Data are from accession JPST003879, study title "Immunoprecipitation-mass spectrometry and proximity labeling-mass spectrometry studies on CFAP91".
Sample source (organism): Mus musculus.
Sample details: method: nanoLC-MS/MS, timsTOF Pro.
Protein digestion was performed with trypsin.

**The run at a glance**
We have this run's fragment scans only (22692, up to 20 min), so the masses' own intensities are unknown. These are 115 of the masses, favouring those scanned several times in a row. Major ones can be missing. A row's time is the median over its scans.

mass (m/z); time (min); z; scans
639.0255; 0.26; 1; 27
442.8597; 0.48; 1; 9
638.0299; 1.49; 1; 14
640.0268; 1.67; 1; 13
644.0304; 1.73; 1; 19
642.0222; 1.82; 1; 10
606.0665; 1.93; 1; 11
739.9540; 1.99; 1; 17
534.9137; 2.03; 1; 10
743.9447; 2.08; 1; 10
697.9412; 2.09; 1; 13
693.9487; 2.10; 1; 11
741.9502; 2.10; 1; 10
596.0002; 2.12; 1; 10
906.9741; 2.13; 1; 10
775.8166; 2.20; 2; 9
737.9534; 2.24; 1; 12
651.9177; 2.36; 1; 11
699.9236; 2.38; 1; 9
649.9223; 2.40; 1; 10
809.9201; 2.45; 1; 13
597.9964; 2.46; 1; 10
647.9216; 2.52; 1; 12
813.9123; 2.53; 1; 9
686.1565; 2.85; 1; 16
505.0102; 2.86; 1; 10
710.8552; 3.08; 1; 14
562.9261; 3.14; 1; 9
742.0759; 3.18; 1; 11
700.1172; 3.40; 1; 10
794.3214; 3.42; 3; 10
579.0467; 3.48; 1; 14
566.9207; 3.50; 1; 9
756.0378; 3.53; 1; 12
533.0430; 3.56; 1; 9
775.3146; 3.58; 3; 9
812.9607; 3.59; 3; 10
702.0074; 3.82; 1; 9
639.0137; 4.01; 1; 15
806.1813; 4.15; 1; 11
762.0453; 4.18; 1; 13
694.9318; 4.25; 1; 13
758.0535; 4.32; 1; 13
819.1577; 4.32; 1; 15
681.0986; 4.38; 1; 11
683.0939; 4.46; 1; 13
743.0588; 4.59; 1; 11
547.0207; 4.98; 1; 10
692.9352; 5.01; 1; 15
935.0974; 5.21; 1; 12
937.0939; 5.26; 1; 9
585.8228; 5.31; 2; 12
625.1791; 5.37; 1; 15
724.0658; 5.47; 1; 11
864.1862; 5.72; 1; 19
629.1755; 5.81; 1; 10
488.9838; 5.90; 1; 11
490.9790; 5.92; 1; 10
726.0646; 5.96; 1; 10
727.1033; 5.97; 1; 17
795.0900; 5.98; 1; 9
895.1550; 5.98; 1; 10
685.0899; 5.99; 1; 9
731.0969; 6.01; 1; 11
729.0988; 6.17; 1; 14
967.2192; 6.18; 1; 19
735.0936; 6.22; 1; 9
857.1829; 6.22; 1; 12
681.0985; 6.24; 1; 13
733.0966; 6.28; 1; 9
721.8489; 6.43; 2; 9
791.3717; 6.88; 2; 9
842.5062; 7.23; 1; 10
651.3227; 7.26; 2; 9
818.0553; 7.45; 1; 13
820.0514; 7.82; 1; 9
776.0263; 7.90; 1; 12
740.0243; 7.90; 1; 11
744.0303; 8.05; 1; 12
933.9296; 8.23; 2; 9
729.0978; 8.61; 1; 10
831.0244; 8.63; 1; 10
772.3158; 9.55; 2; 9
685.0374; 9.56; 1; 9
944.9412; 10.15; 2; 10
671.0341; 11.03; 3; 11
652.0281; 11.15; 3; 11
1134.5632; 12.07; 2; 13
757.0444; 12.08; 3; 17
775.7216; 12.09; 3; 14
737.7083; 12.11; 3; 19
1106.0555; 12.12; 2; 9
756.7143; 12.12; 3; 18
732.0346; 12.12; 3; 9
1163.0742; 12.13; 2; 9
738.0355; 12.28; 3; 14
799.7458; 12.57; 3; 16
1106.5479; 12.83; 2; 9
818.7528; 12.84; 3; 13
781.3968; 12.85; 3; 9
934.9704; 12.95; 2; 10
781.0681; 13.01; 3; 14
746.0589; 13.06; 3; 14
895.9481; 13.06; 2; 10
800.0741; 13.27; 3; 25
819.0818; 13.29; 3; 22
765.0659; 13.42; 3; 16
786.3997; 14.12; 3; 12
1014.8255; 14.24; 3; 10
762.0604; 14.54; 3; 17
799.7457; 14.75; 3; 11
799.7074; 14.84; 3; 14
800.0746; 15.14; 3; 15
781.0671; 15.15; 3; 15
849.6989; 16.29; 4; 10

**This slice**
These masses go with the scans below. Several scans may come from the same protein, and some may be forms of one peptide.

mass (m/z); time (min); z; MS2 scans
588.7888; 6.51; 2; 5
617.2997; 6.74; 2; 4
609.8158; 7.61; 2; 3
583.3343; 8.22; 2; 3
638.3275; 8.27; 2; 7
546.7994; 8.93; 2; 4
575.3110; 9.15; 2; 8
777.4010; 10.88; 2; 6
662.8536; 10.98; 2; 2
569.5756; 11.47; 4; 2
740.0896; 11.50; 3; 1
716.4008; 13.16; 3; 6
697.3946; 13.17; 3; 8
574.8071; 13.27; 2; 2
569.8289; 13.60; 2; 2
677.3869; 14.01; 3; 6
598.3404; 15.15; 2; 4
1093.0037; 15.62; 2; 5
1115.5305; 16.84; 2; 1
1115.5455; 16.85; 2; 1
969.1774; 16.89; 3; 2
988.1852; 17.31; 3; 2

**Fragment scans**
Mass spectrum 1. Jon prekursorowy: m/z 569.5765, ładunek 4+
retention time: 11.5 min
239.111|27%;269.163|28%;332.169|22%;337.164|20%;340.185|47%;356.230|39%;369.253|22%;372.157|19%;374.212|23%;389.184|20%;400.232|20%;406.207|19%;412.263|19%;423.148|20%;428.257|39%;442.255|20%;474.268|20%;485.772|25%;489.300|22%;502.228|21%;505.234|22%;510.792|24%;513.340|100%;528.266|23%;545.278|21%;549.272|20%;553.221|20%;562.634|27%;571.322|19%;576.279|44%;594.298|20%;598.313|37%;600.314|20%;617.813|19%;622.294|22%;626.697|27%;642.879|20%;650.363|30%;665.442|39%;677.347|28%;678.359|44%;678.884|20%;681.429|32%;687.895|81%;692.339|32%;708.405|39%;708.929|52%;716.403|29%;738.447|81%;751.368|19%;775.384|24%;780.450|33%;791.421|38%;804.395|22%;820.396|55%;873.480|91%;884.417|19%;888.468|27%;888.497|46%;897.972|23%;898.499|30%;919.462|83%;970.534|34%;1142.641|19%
Fragment assignments: no ion series assigned
Proposed sequence: unidentified

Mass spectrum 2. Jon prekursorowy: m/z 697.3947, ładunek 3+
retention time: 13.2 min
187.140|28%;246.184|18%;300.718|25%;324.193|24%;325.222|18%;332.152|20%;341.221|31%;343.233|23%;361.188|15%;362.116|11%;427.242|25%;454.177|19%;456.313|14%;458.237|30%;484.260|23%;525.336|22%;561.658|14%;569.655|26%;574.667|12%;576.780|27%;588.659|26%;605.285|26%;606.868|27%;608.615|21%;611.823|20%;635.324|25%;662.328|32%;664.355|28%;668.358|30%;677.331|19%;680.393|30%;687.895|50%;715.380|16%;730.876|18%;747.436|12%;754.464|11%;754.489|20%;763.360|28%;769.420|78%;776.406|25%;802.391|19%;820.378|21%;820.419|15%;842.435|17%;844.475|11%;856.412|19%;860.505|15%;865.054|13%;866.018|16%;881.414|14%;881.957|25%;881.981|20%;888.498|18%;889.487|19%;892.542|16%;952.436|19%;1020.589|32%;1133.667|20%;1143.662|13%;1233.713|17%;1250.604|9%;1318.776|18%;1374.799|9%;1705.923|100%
Fragment assignments: y2 +VK = 246.184, y3 +P = 343.233, y4 +L = 456.313, y7 +AQV = 754.489, y9 +EH = 1020.589, y10 +I = 1133.667, y13 +GSP = 1374.799, y13++ = 687.895, y14++ +Y = 769.420, y16 +PA = 1705.923, y17++ +G = 881.981, y3-H2O = 325.222, y11-H2O++ = 606.868, y16-H2O++ = 844.475, b9-H2O = 842.435, a2 = 187.140, int QVL = 341.221
Proposed sequence: TLLGPAYGSPIEHAQVLPVK
Confidence in the match: secure
Protein: Cilia- and flagella-associated protein 251 (Cfap251, E9Q743)

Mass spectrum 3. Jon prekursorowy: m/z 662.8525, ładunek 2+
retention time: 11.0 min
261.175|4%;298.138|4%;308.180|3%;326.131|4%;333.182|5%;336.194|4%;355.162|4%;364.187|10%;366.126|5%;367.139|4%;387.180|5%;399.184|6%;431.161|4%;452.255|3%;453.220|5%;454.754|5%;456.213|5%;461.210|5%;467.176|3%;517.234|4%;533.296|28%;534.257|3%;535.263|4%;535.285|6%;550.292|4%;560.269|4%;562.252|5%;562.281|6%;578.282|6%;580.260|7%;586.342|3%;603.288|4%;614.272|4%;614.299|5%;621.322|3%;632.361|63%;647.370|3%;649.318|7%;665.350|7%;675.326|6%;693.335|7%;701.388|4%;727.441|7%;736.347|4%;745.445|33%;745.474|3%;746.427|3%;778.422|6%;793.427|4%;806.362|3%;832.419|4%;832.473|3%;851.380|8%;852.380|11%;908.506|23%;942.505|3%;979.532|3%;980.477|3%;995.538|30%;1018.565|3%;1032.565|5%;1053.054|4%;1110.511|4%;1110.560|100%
Fragment assignments: y5 = 533.296, y6 +V = 632.361, y7 +I = 745.445, y8 +Y = 908.506, y8++ = 454.754, y9 +S = 995.538, y10 +D = 1110.560, b5 = 580.260, b6 +I = 693.335, y7-H2O = 727.441, b4-H2O = 399.184, b5-H2O = 562.252, b6-H2O = 675.326, a6 = 665.350, int SYI = 364.187, int DSY = 366.126
Proposed sequence: TIDSYIVTGDIK
Confidence in the match: secure
Protein: Cilia- and flagella-associated protein 251 (Cfap251, E9Q743)

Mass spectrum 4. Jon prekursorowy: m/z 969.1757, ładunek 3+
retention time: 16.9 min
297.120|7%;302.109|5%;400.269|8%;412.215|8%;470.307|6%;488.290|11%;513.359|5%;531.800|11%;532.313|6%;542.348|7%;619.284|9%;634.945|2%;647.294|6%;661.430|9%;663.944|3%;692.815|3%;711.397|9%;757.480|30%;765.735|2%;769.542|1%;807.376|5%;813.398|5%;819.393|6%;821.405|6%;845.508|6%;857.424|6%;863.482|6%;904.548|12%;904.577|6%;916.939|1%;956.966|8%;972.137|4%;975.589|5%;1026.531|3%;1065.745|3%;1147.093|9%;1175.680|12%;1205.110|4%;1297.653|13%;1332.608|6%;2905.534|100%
Fragment assignments: y3 +KPR = 400.269, y4 +I = 513.359, y6 +PF = 757.480, y7 +F = 904.548, y8 +A = 975.589, y8++ = 488.290, y9++ +S = 531.800, y10 +I = 1175.680, y21++ = 1147.093, b7 = 863.482, b8 +Y = 1026.531, b11 +PSS = 1297.653, b15-H2O++ = 821.405, b18-H2O++ = 956.966, parent = 2905.534
Proposed sequence: LVVWDIHYPSSTSSSAISAFPFIKPR
Confidence in the match: probable
Protein: Cilia- and flagella-associated protein 251 (Cfap251, E9Q743)

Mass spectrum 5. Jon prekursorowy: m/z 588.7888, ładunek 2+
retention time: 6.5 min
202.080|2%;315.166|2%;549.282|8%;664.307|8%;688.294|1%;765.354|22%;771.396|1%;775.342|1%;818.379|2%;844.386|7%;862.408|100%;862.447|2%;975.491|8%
Fragment assignments: y4 = 549.282, y5 +D = 664.307, y6 +T = 765.354, y7 +P = 862.408, y8 +L = 975.491, b2 +SN = 202.080, b3 +L = 315.166, int PTDC(cam)TL = 688.294
Proposed sequence: SNLPTDC(cam)TLR
Confidence in the match: secure
Protein: Cilia- and flagella-associated protein 251 (Cfap251, E9Q743)

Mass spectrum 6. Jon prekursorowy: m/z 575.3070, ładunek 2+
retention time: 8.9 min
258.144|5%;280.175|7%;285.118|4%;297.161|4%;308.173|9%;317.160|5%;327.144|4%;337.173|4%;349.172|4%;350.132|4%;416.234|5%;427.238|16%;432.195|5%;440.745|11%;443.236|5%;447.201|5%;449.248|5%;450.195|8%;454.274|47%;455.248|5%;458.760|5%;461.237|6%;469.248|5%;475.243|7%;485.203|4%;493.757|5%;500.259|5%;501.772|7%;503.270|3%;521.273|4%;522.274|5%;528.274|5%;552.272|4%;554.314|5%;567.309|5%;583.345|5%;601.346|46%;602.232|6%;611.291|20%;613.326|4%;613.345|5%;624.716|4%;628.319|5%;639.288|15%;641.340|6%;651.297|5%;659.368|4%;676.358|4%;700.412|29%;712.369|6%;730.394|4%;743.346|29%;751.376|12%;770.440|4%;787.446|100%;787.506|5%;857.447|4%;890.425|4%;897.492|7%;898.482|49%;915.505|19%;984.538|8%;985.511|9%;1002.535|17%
Fragment assignments: y3 +H(cam)LK = 454.274, y4 +F = 601.346, y5 +V = 700.412, y6 +S = 787.446, y7 +Q = 915.505, y8 +S = 1002.535, y8++ = 501.772, b4 = 450.195, y7-H2O = 897.492, y7-NH3 = 898.482, y7-H2O++ = 449.248, y8-NH3 = 985.511, int H(cam)L-CO = 280.175, int H(cam)L = 308.173
Proposed sequence: FSQSVFH(cam)LK
Confidence in the match: favoured
Protein: Cilia- and flagella-associated protein 251 (Cfap251, E9Q743), if the peptide is right

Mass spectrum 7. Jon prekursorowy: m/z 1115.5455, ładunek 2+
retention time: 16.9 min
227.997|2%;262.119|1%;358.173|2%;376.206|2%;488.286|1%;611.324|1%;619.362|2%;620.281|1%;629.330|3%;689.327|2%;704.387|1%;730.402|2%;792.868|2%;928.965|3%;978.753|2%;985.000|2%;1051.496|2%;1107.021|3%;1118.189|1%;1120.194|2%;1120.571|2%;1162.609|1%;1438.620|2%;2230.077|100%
Fragment assignments: y9 = 1051.496, y14++ = 792.868, y18++ = 985.000, b2 +NF = 262.119, b4 +II = 488.286, b3-NH3 = 358.173, b6-NH3 = 629.330, parent-NH3++ = 1107.021, parent = 2230.077
Proposed sequence: NFIIGTFDATVYHMTVDGTK
Confidence in the match: uncertain
Protein: Cilia- and flagella-associated protein 251 (Cfap251, E9Q743), if the peptide is right

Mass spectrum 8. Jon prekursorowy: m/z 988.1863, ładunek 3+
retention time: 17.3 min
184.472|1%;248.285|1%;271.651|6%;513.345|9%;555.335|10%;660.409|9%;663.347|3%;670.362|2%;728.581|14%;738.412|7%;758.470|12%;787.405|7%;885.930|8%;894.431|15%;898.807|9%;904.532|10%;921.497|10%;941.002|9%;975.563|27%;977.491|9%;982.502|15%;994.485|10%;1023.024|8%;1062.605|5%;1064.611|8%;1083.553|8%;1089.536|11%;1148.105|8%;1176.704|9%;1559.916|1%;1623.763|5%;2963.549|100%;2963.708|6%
Fragment assignments: y4 = 513.345, y5 +F = 660.409, y7 +FP = 904.532, y8 +A = 975.563, y9 +S = 1062.605, b4 = 555.335, b5 +D = 670.362, b8 +IHY = 1083.553, b16++ = 894.431, b18++ +IS = 994.485, parent-NH3+++ = 982.502
Proposed sequence: (cam)-LVVWDIHYPSSTSSSAISAFPFIKPR
Confidence in the match: outside chance
Protein: Cilia- and flagella-associated protein 251 (Cfap251, E9Q743), if the peptide is right

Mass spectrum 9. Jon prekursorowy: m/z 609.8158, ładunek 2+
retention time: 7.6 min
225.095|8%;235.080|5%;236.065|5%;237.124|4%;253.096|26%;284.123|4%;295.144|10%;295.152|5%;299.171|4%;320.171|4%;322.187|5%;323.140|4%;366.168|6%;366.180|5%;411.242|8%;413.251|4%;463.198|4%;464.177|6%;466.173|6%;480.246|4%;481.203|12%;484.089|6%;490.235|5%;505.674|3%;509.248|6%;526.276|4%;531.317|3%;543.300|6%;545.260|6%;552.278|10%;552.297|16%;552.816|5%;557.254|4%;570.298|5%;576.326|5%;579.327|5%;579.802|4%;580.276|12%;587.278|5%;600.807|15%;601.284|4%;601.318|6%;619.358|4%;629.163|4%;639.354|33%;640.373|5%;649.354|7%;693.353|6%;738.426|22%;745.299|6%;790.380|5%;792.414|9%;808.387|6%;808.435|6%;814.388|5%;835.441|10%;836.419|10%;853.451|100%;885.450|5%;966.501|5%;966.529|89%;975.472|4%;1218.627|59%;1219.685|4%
Fragment assignments: y3 +VHR = 411.242, y4 +D = 526.276, y5 +L = 639.354, y6 +V = 738.426, y7 +D = 853.451, y8 +L = 966.529, y9++ +H = 552.297, b2 +DH = 253.096, b3 +L = 366.180, b4 +D = 481.203, b5 +V = 580.276, b6 +L = 693.353, b7 +D = 808.387, y2-NH3 = 295.152, y4-NH3 = 509.248, y7-H2O = 835.441, y7-NH3 = 836.419, y9-H2O++ = 543.300, b2-H2O = 235.080, b4-H2O = 463.198, b7-H2O = 790.380, a2 = 225.095, a5 = 552.278, parent-H2O++ = 600.807, parent = 1218.627
Proposed sequence: DHLDVLDVHR
Confidence in the match: secure
Protein: Cilia- and flagella-associated protein 251 (Cfap251, E9Q743)

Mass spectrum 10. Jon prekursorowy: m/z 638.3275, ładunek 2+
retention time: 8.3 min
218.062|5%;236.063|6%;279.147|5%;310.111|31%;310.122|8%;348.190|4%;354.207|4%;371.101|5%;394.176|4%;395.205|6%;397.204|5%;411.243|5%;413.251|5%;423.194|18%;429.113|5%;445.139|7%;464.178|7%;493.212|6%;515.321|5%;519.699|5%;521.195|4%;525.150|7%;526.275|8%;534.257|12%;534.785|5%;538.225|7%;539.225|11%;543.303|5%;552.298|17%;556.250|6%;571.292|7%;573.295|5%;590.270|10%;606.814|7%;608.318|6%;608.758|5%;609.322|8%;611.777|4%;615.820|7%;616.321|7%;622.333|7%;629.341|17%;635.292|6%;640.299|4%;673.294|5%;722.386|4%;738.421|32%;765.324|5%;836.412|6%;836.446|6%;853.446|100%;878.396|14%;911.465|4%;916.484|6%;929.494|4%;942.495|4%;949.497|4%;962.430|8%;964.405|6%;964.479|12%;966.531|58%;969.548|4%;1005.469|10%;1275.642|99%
Compared with scan 9, the neutral mass is about 57.02 Da heavier. Recurring here: scan 9's y3, y4, y6, y7, y8 and y9++. Shifted by that mass: that scan's b2 to 310.111, b3 to 423.194, b4 to 538.225.
Fragment assignments: y3 +VHR = 411.243, y4 +D = 526.275, y6 +VL = 738.421, y7 +D = 853.446, y8 +L = 966.531, y9++ +H = 552.298, b2 +(cam)-DH = 310.111, b3 +L = 423.194, b4 +D = 538.225, b8 = 964.479, y5-NH3 = 622.333, y7-NH3 = 836.412, y8-NH3 = 949.497, a3 = 395.205, parent = 1275.642
Proposed sequence: (cam)-DHLDVLDVHR
Confidence in the match: favoured
Also possible: D(cam)HLDVLDVHR (outside chance)
Protein: Cilia- and flagella-associated protein 251 (Cfap251, E9Q743)

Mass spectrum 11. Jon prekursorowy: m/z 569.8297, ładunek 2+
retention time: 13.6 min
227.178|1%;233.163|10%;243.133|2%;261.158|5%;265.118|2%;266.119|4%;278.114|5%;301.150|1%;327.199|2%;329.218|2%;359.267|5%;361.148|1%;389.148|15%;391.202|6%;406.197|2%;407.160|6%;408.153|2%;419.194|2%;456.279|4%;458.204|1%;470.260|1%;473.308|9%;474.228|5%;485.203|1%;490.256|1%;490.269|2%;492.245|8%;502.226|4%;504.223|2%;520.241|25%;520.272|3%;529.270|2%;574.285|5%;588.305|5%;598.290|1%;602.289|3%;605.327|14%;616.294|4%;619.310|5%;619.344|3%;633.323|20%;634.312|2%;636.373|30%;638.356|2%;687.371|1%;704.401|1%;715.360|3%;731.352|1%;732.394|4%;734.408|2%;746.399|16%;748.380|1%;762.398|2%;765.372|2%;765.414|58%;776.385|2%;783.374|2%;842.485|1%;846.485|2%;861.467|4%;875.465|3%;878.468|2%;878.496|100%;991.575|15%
Fragment assignments: y3 +LVK = 359.267, y4 +N = 473.308, y5 +Y = 636.373, y6 +E = 765.414, y7 +I = 878.496, y8 +L = 991.575, b2 +FL = 261.158, y4-NH3 = 456.279, y5-NH3 = 619.344, y6-NH3 = 748.380, y7-NH3 = 861.467, b7-H2O = 875.465, a2 = 233.163, int IE = 243.133, int YN = 278.114, int IEY = 406.197, int YNLV = 490.269, int IEYN = 520.241
Proposed sequence: FLIEYNLVK
Confidence in the match: secure
Protein: Cilia- and flagella-associated protein 251 (Cfap251, E9Q743)

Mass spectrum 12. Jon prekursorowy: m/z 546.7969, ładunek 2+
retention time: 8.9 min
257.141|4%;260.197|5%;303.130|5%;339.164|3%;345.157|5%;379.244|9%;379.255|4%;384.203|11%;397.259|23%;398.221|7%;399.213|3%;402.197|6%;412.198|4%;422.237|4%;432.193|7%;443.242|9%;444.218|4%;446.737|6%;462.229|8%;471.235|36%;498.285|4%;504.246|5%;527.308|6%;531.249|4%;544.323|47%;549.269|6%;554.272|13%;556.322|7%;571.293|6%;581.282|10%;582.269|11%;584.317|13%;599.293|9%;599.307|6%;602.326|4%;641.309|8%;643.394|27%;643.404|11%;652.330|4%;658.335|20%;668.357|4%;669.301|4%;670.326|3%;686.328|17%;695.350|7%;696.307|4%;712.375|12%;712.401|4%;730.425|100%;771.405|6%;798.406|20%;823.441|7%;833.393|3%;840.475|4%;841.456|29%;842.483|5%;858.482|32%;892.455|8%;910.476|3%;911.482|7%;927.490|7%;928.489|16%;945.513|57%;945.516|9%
Fragment assignments: y2 +LK = 260.197, y3 +H = 397.259, y4 +F = 544.323, y5 +V = 643.394, y6 +S = 730.425, y7 +Q = 858.482, y8 +S = 945.516, b5 = 549.269, b7 +FH = 833.393, y3-H2O = 379.244, y7-H2O = 840.475, y7-NH3 = 841.456, y8-NH3 = 928.489, b3-H2O = 345.157, int SQS = 303.130, int VFH = 384.203, int FHL = 398.221, int SQSV = 402.197, int SVFH = 471.235
Proposed sequence: FSQSVFHLK
Confidence in the match: secure
Protein: Cilia- and flagella-associated protein 251 (Cfap251, E9Q743)

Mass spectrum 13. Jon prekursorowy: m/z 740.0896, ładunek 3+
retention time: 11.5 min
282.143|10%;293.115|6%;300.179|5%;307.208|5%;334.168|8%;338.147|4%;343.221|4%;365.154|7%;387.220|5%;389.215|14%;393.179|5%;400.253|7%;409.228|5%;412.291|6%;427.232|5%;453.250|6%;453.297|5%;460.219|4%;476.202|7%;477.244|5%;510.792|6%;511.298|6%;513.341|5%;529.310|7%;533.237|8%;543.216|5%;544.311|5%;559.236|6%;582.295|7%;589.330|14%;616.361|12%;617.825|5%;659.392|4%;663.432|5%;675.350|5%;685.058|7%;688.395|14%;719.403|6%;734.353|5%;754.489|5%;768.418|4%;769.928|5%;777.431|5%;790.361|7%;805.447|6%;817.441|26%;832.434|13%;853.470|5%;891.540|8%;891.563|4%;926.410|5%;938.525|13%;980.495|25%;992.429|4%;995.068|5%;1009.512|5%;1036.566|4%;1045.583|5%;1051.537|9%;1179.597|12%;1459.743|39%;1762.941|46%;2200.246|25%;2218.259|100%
Fragment assignments: y7 = 754.489, y8 +H = 891.540, y9++ +E = 510.792, y12++ +SPI = 659.392, y16++ = 853.470, y19++ +LLG = 995.068, y20++ +T = 1045.583, b5 = 513.341, b15++ = 768.418, b16++ +Q = 832.434, b17 +V = 1762.941, b18++ +L = 938.525, b20++ +PV = 1036.566, b7-H2O = 663.432, parent = 2218.259, int EHA = 338.147, int PIEH = 477.244, y9++ isotope = 511.298
Proposed sequence: KTLLGPAYGSPIEHAQVLPVK
Confidence in the match: secure
Protein: Cilia- and flagella-associated protein 251 (Cfap251, E9Q743)
Probable second peptide in the scan: QVAQAYEVLSDVR (2+, m/z 739.38): y3 = 389.215, b4 = 427.232, y5 = 589.330, y7 = 817.441, y10 = 1179.597

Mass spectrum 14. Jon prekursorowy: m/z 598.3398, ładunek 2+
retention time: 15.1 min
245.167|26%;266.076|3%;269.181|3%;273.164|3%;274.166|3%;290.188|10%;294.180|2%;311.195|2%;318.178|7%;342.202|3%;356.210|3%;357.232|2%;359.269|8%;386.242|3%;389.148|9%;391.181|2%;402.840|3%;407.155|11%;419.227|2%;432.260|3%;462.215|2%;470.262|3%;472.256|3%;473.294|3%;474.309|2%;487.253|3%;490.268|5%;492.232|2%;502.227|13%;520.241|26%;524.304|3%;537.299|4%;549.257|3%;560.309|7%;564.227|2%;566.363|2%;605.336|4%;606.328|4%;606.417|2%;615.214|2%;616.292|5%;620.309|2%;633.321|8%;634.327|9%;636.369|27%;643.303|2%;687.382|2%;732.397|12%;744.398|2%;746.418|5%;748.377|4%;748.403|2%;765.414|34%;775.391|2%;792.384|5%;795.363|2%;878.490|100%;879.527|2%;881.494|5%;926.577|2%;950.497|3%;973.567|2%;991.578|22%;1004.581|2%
Relative to scan 11, this peptide measures about 57.02 Da heavier. The peaks in common include scan 11's y3, y5, y6, y7 and y8. Shifted by that mass: scan 11's b2 to 318.178.
Fragment assignments: y3 +LVK = 359.269, y5 +YN = 636.369, y6 +E = 765.414, y7 +I = 878.490, y8 +L = 991.578, b2 +(cam)-FL = 318.178, b4 +IE = 560.309, b7 +YNL = 950.497, y6-NH3 = 748.377, y8-H2O = 973.567, a2 = 290.188, int EYN = 407.155, int YNLV = 490.268, int IEYN = 520.241
Proposed sequence: (cam)-FLIEYNLVK
Confidence in the match: probable
Protein: Cilia- and flagella-associated protein 251 (Cfap251, E9Q743)

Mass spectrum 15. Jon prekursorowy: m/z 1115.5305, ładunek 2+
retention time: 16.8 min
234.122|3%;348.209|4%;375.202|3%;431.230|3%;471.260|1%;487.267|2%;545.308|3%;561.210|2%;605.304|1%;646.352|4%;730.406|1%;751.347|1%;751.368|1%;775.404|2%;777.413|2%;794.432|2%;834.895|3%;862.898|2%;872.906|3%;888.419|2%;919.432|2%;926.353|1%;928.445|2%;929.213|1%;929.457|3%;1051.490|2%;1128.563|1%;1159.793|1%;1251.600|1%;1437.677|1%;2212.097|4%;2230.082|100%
Fragment assignments: y7 = 751.368, y8 +H = 888.419, y9 +Y = 1051.490, y11 +TV = 1251.600, y13 +DA = 1437.677, y17++ = 928.445, b3 +NFI = 375.202, b5 +IG = 545.308, b6 +T = 646.352, y15-NH3++ = 834.895, y16-H2O++ = 862.898, y17-H2O++ = 919.432, b4-NH3 = 471.260, b7-H2O = 775.404, a2 = 234.122, parent = 2230.082
Proposed sequence: NFIIGTFDATVYHMTVDGTK
Confidence in the match: probable
Protein: Cilia- and flagella-associated protein 251 (Cfap251, E9Q743)

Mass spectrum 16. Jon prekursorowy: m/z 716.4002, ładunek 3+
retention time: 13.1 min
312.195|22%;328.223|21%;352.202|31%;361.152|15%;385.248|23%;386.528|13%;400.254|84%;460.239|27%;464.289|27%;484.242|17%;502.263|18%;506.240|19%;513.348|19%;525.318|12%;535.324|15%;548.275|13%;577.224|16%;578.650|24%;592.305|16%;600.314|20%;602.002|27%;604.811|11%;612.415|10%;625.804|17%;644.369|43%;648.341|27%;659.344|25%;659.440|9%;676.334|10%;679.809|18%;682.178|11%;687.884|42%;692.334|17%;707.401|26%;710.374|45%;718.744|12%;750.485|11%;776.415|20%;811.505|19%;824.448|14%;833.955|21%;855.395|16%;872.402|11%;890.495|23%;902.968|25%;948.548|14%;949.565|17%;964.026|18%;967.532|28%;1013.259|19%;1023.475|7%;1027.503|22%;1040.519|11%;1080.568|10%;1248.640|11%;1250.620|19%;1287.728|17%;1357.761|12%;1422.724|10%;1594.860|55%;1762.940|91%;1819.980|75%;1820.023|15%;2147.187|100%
Fragment assignments: no ion series assigned
Proposed sequence: no reliable match

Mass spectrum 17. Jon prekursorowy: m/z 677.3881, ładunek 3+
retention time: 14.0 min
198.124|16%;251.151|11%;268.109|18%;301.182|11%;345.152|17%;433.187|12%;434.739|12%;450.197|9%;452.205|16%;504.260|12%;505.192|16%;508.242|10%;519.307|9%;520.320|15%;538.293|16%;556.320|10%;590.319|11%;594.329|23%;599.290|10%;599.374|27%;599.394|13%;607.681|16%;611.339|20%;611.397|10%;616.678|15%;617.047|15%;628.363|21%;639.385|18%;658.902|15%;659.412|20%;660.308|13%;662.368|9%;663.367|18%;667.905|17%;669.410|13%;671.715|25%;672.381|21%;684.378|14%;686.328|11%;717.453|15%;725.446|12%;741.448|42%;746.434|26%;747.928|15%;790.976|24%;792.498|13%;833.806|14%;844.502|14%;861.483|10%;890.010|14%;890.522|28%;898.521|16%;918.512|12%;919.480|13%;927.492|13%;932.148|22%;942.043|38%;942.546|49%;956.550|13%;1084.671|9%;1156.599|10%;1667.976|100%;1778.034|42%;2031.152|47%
Fragment assignments: y5 = 519.307, y7 +QV = 746.434, y10 +KLP = 1084.671, y11++ +L = 599.374, y12++ +H = 667.905, y13++ +F = 741.448, y14++ +V = 790.976, y15 +S = 1667.976, y16++ +Q = 898.521, y17++ +S = 942.043, y17+++ = 628.363, b4 = 450.197, b10++ = 594.329, y3-H2O = 301.182, y5-H2O++ = 251.151, y12-H2O++ = 658.902, y16-H2O = 1778.034, y16-NH3++ = 890.010, b3-H2O = 345.152, parent-NH3+++ = 671.715, y17++ isotope = 942.546
Proposed sequence: FSQSVFHLKLPQVLSATK
Confidence in the match: secure
Protein: Cilia- and flagella-associated protein 251 (Cfap251, E9Q743)

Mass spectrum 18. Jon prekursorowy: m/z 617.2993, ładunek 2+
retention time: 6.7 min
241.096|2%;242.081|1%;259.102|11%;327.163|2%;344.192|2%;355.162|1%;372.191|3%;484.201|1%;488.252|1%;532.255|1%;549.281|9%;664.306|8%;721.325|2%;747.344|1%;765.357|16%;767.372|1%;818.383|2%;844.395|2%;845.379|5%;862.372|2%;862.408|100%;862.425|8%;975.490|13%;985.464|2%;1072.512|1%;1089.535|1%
Relative to scan 5, this peptide measures about 57.02 Da heavier. Shared peaks include scan 5's y4, y5, y6, y7 and y8. Moved by the same mass: that scan's b2 to 259.102, b3 to 372.191.
Fragment assignments: y4 = 549.281, y5 +D = 664.306, y6 +T = 765.357, y7 +P = 862.408, y8 +L = 975.490, y8++ = 488.252, y9 +N = 1089.535, b2 +(cam)-SN = 259.102, b3 +L = 372.191, y4-NH3 = 532.255, y6-H2O = 747.344, y7-H2O = 844.395, y7-NH3 = 845.379, y9-NH3 = 1072.512, b2-H2O = 241.096, b2-NH3 = 242.081, b3-NH3 = 355.162, a3 = 344.192
Proposed sequence: (cam)-SNLPTDC(cam)TLR
Confidence in the match: probable
Protein: Cilia- and flagella-associated protein 251 (Cfap251, E9Q743)

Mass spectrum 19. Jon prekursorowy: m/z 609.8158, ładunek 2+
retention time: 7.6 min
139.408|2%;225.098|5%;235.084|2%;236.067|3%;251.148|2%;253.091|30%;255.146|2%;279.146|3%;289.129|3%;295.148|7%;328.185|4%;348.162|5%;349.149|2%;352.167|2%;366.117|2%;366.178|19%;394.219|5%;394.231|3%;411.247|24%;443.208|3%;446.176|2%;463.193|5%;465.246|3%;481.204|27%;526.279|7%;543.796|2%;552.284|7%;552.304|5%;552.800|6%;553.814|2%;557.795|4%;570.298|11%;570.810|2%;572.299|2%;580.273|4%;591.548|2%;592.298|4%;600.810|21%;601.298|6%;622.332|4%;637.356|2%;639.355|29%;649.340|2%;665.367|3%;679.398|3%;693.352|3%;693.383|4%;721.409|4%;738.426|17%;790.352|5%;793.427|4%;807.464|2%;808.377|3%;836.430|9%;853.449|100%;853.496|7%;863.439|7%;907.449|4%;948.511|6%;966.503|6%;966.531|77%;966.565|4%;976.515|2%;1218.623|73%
The same precursor as scan 9 and at about the same time. Recurring here: scan 9's b7, y3, y4, y5, y6, y7, y8 and y9++.
Fragment assignments: y3 +VHR = 411.247, y4 +D = 526.279, y5 +L = 639.355, y6 +V = 738.426, y7 +D = 853.449, y8 +L = 966.531, y9++ +H = 552.304, b2 +DH = 253.091, b3 +L = 366.178, b4 +D = 481.204, b5 +V = 580.273, b6 +L = 693.352, b7 +D = 808.377, b8 +V = 907.449, y2-NH3 = 295.148, y3-NH3 = 394.219, y5-NH3 = 622.332, y6-NH3 = 721.409, y7-NH3 = 836.430, y8-H2O = 948.511, y9-NH3++ = 543.796, b2-H2O = 235.084, b3-H2O = 348.162, b4-H2O = 463.193, a2 = 225.098, parent-H2O++ = 600.810, parent-NH3++ = 601.298, parent = 1218.623, int HL = 251.148, int LDV = 328.185, int HLDV = 465.246, y9++ isotope = 552.800
Proposed sequence: DHLDVLDVHR
Confidence in the match: secure
Protein: Cilia- and flagella-associated protein 251 (Cfap251, E9Q743)

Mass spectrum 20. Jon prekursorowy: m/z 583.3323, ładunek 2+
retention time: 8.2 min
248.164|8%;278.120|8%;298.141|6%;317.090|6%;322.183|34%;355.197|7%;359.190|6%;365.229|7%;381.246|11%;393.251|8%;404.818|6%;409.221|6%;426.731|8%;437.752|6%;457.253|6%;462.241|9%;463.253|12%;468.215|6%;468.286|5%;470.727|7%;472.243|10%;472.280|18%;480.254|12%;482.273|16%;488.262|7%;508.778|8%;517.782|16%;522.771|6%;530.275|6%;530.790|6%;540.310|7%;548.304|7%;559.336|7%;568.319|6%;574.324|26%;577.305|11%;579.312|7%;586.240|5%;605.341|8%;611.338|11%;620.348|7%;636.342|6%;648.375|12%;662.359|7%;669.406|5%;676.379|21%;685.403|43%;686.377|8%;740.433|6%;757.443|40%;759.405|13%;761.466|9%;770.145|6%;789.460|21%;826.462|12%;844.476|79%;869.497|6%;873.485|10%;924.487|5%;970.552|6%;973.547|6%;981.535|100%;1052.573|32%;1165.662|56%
Fragment assignments: y7 = 757.443, y8 +S = 844.476, y9 +H = 981.535, y10 +A = 1052.573, b3 +LAH = 322.183, b4 +S = 409.221, b5 +A = 480.254, b6 +P = 577.305, b7 +V = 676.379, b8 +L = 789.460, y3-H2O = 359.190, y4-H2O = 472.280, y8-H2O = 826.462, y9-H2O++ = 482.273, y10-H2O++ = 517.782, b5-H2O = 462.241, a8 = 761.466, parent-H2O++ = 574.324, parent = 1165.662, int SAPV = 355.197, int APVL = 381.246
Proposed sequence: LAHSAPVLTEK
Confidence in the match: secure
Protein: Cilia- and flagella-associated protein 251 (Cfap251, E9Q743)

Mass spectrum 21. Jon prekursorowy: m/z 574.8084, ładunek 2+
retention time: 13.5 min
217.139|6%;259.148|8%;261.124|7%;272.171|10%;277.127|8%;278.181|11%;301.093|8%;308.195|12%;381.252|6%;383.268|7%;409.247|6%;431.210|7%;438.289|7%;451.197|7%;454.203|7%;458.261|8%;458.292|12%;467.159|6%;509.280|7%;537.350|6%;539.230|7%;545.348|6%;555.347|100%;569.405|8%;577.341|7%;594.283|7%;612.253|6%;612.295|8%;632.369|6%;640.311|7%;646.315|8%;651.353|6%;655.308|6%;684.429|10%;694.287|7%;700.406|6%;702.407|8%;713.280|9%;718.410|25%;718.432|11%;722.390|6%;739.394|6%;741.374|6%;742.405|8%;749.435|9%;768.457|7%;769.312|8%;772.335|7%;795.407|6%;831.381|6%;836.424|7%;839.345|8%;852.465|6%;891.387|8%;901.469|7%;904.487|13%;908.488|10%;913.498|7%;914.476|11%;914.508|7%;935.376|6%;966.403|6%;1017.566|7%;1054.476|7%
Fragment assignments: y4 = 458.292, y5 +P = 555.347, y5++ = 278.181, y6 +Y = 718.410, y7 +W = 904.487, y8 +I = 1017.566, b3 +MIW = 431.210, b4 +Y = 594.283, b7 +PPL = 901.469, y5-H2O = 537.350, y6-H2O = 700.406, a2 = 217.139, int PPL = 308.195
Proposed sequence: MIWYPPLTK
Confidence in the match: secure
Protein: Cilia- and flagella-associated protein 251 (Cfap251, E9Q743)

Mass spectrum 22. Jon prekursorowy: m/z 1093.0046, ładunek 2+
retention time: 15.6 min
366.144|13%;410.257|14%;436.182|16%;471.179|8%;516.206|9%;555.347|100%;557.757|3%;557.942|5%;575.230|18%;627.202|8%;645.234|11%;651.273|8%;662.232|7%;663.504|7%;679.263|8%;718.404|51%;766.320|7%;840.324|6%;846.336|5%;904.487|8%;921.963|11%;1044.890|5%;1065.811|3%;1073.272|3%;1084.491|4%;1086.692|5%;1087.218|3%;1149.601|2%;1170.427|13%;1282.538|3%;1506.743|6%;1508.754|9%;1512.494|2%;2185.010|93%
Against scan 21, the neutral mass is about 1036.39 Da heavier. Recurring here: scan 21's y5, y6 and y7.
Fragment assignments: y5 = 555.347, y6 +Y = 718.404, y7 +W = 904.487, y12 = 1506.743, b5 = 516.206, b6 +Y = 679.263, b6-NH3 = 662.232, a6 = 651.273, parent-NH3++ = 1084.491, parent = 2185.010
Proposed sequence: TDQGNYPTC(cam)MIWYPPLTK
Confidence in the match: probable
Protein: Cilia- and flagella-associated protein 251 (Cfap251, E9Q743)

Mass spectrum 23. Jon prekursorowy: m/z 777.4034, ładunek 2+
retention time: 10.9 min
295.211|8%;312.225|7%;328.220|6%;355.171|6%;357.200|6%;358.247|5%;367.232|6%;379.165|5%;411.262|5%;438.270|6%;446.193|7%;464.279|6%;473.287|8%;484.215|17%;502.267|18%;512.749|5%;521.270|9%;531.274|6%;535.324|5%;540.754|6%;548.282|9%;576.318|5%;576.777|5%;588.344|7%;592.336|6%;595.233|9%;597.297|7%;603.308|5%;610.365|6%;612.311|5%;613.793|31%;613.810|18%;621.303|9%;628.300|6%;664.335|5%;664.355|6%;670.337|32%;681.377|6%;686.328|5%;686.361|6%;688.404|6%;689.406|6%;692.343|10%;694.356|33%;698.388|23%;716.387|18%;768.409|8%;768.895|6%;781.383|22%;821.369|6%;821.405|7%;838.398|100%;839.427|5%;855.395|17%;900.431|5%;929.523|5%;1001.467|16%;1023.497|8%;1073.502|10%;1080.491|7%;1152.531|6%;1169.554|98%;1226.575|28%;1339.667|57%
Compared with scan 2, the neutral mass is about 536.37 Da lighter. Moved by the same mass, divided by the ion's charge: that scan's y9 to 484.215 (y4 here), y10 to 597.297 (y5 here), y16 to 1169.554 (y11 here), y17++ to 613.793 (y12++ here).
Fragment assignments: y3 +HAQ = 355.171, y4 +E = 484.215, y5 +I = 597.297, y6 +P = 694.356, y7 +S = 781.383, y8 +G = 838.398, y9 +Y = 1001.467, y11 +PA = 1169.554, y12 +G = 1226.575, y12++ = 613.793, y13 +L = 1339.667, y13++ = 670.337, b3 +TLL = 328.220, b7 = 716.387, y8-NH3 = 821.369, y11-NH3 = 1152.531, b4-H2O = 367.232, b5-H2O = 464.279, b6-H2O = 535.324, b7-H2O = 698.388, a7 = 688.404, parent-NH3++ = 768.895, int PIEHA = 548.282
Proposed sequence: TLLGPAYGSPIEHAQ
Confidence in the match: secure
Protein: Cilia- and flagella-associated protein 251 (Cfap251, E9Q743)

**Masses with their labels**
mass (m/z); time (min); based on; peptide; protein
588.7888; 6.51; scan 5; SNLPTDC(cam)TLR; Cfap251
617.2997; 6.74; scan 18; (cam)-SNLPTDC(cam)TLR; Cfap251
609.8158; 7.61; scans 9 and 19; DHLDVLDVHR; Cfap251
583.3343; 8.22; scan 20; LAHSAPVLTEK; Cfap251
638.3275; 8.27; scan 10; (cam)-DHLDVLDVHR (site uncertain); Cfap251
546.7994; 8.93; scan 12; FSQSVFHLK; Cfap251
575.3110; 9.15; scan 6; FSQSVFH(cam)LK (uncertain); Cfap251, if the peptide is right
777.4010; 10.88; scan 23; TLLGPAYGSPIEHAQ; Cfap251
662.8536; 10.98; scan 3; TIDSYIVTGDIK; Cfap251
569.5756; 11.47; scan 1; unassigned; -
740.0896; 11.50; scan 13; KTLLGPAYGSPIEHAQVLPVK; Cfap251
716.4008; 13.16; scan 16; unassigned; -
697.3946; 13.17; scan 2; TLLGPAYGSPIEHAQVLPVK; Cfap251
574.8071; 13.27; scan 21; MIWYPPLTK; Cfap251
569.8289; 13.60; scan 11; FLIEYNLVK; Cfap251
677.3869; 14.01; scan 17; FSQSVFHLKLPQVLSATK; Cfap251
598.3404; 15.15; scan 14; (cam)-FLIEYNLVK; Cfap251
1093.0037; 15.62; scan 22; TDQGNYPTC(cam)MIWYPPLTK; Cfap251
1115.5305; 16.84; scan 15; NFIIGTFDATVYHMTVDGTK; Cfap251
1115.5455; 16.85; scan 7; NFIIGTFDATVYHMTVDGTK (uncertain); Cfap251, if the peptide is right
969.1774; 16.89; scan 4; LVVWDIHYPSSTSSSAISAFPFIKPR; Cfap251
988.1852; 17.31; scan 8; (cam)-LVVWDIHYPSSTSSSAISAFPFIKPR (only a guess); Cfap251, if the peptide is right

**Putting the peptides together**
- Scans 2, 3, 4, 5, 9, 10, 11, 12, 13, 14, 15, 17, 18, 19, 20, 21, 22 and 23: 14 peptides of Cilia- and flagella-associated protein 251 (Cfap251, E9Q743). These scans cover residues 579-589, 598-615, 619-644, 659-670, 711-720, 728-747, 918-926, 930-957 and 982-1002 of its 1299 residues. Scans 6, 7 and 8 may belong here too.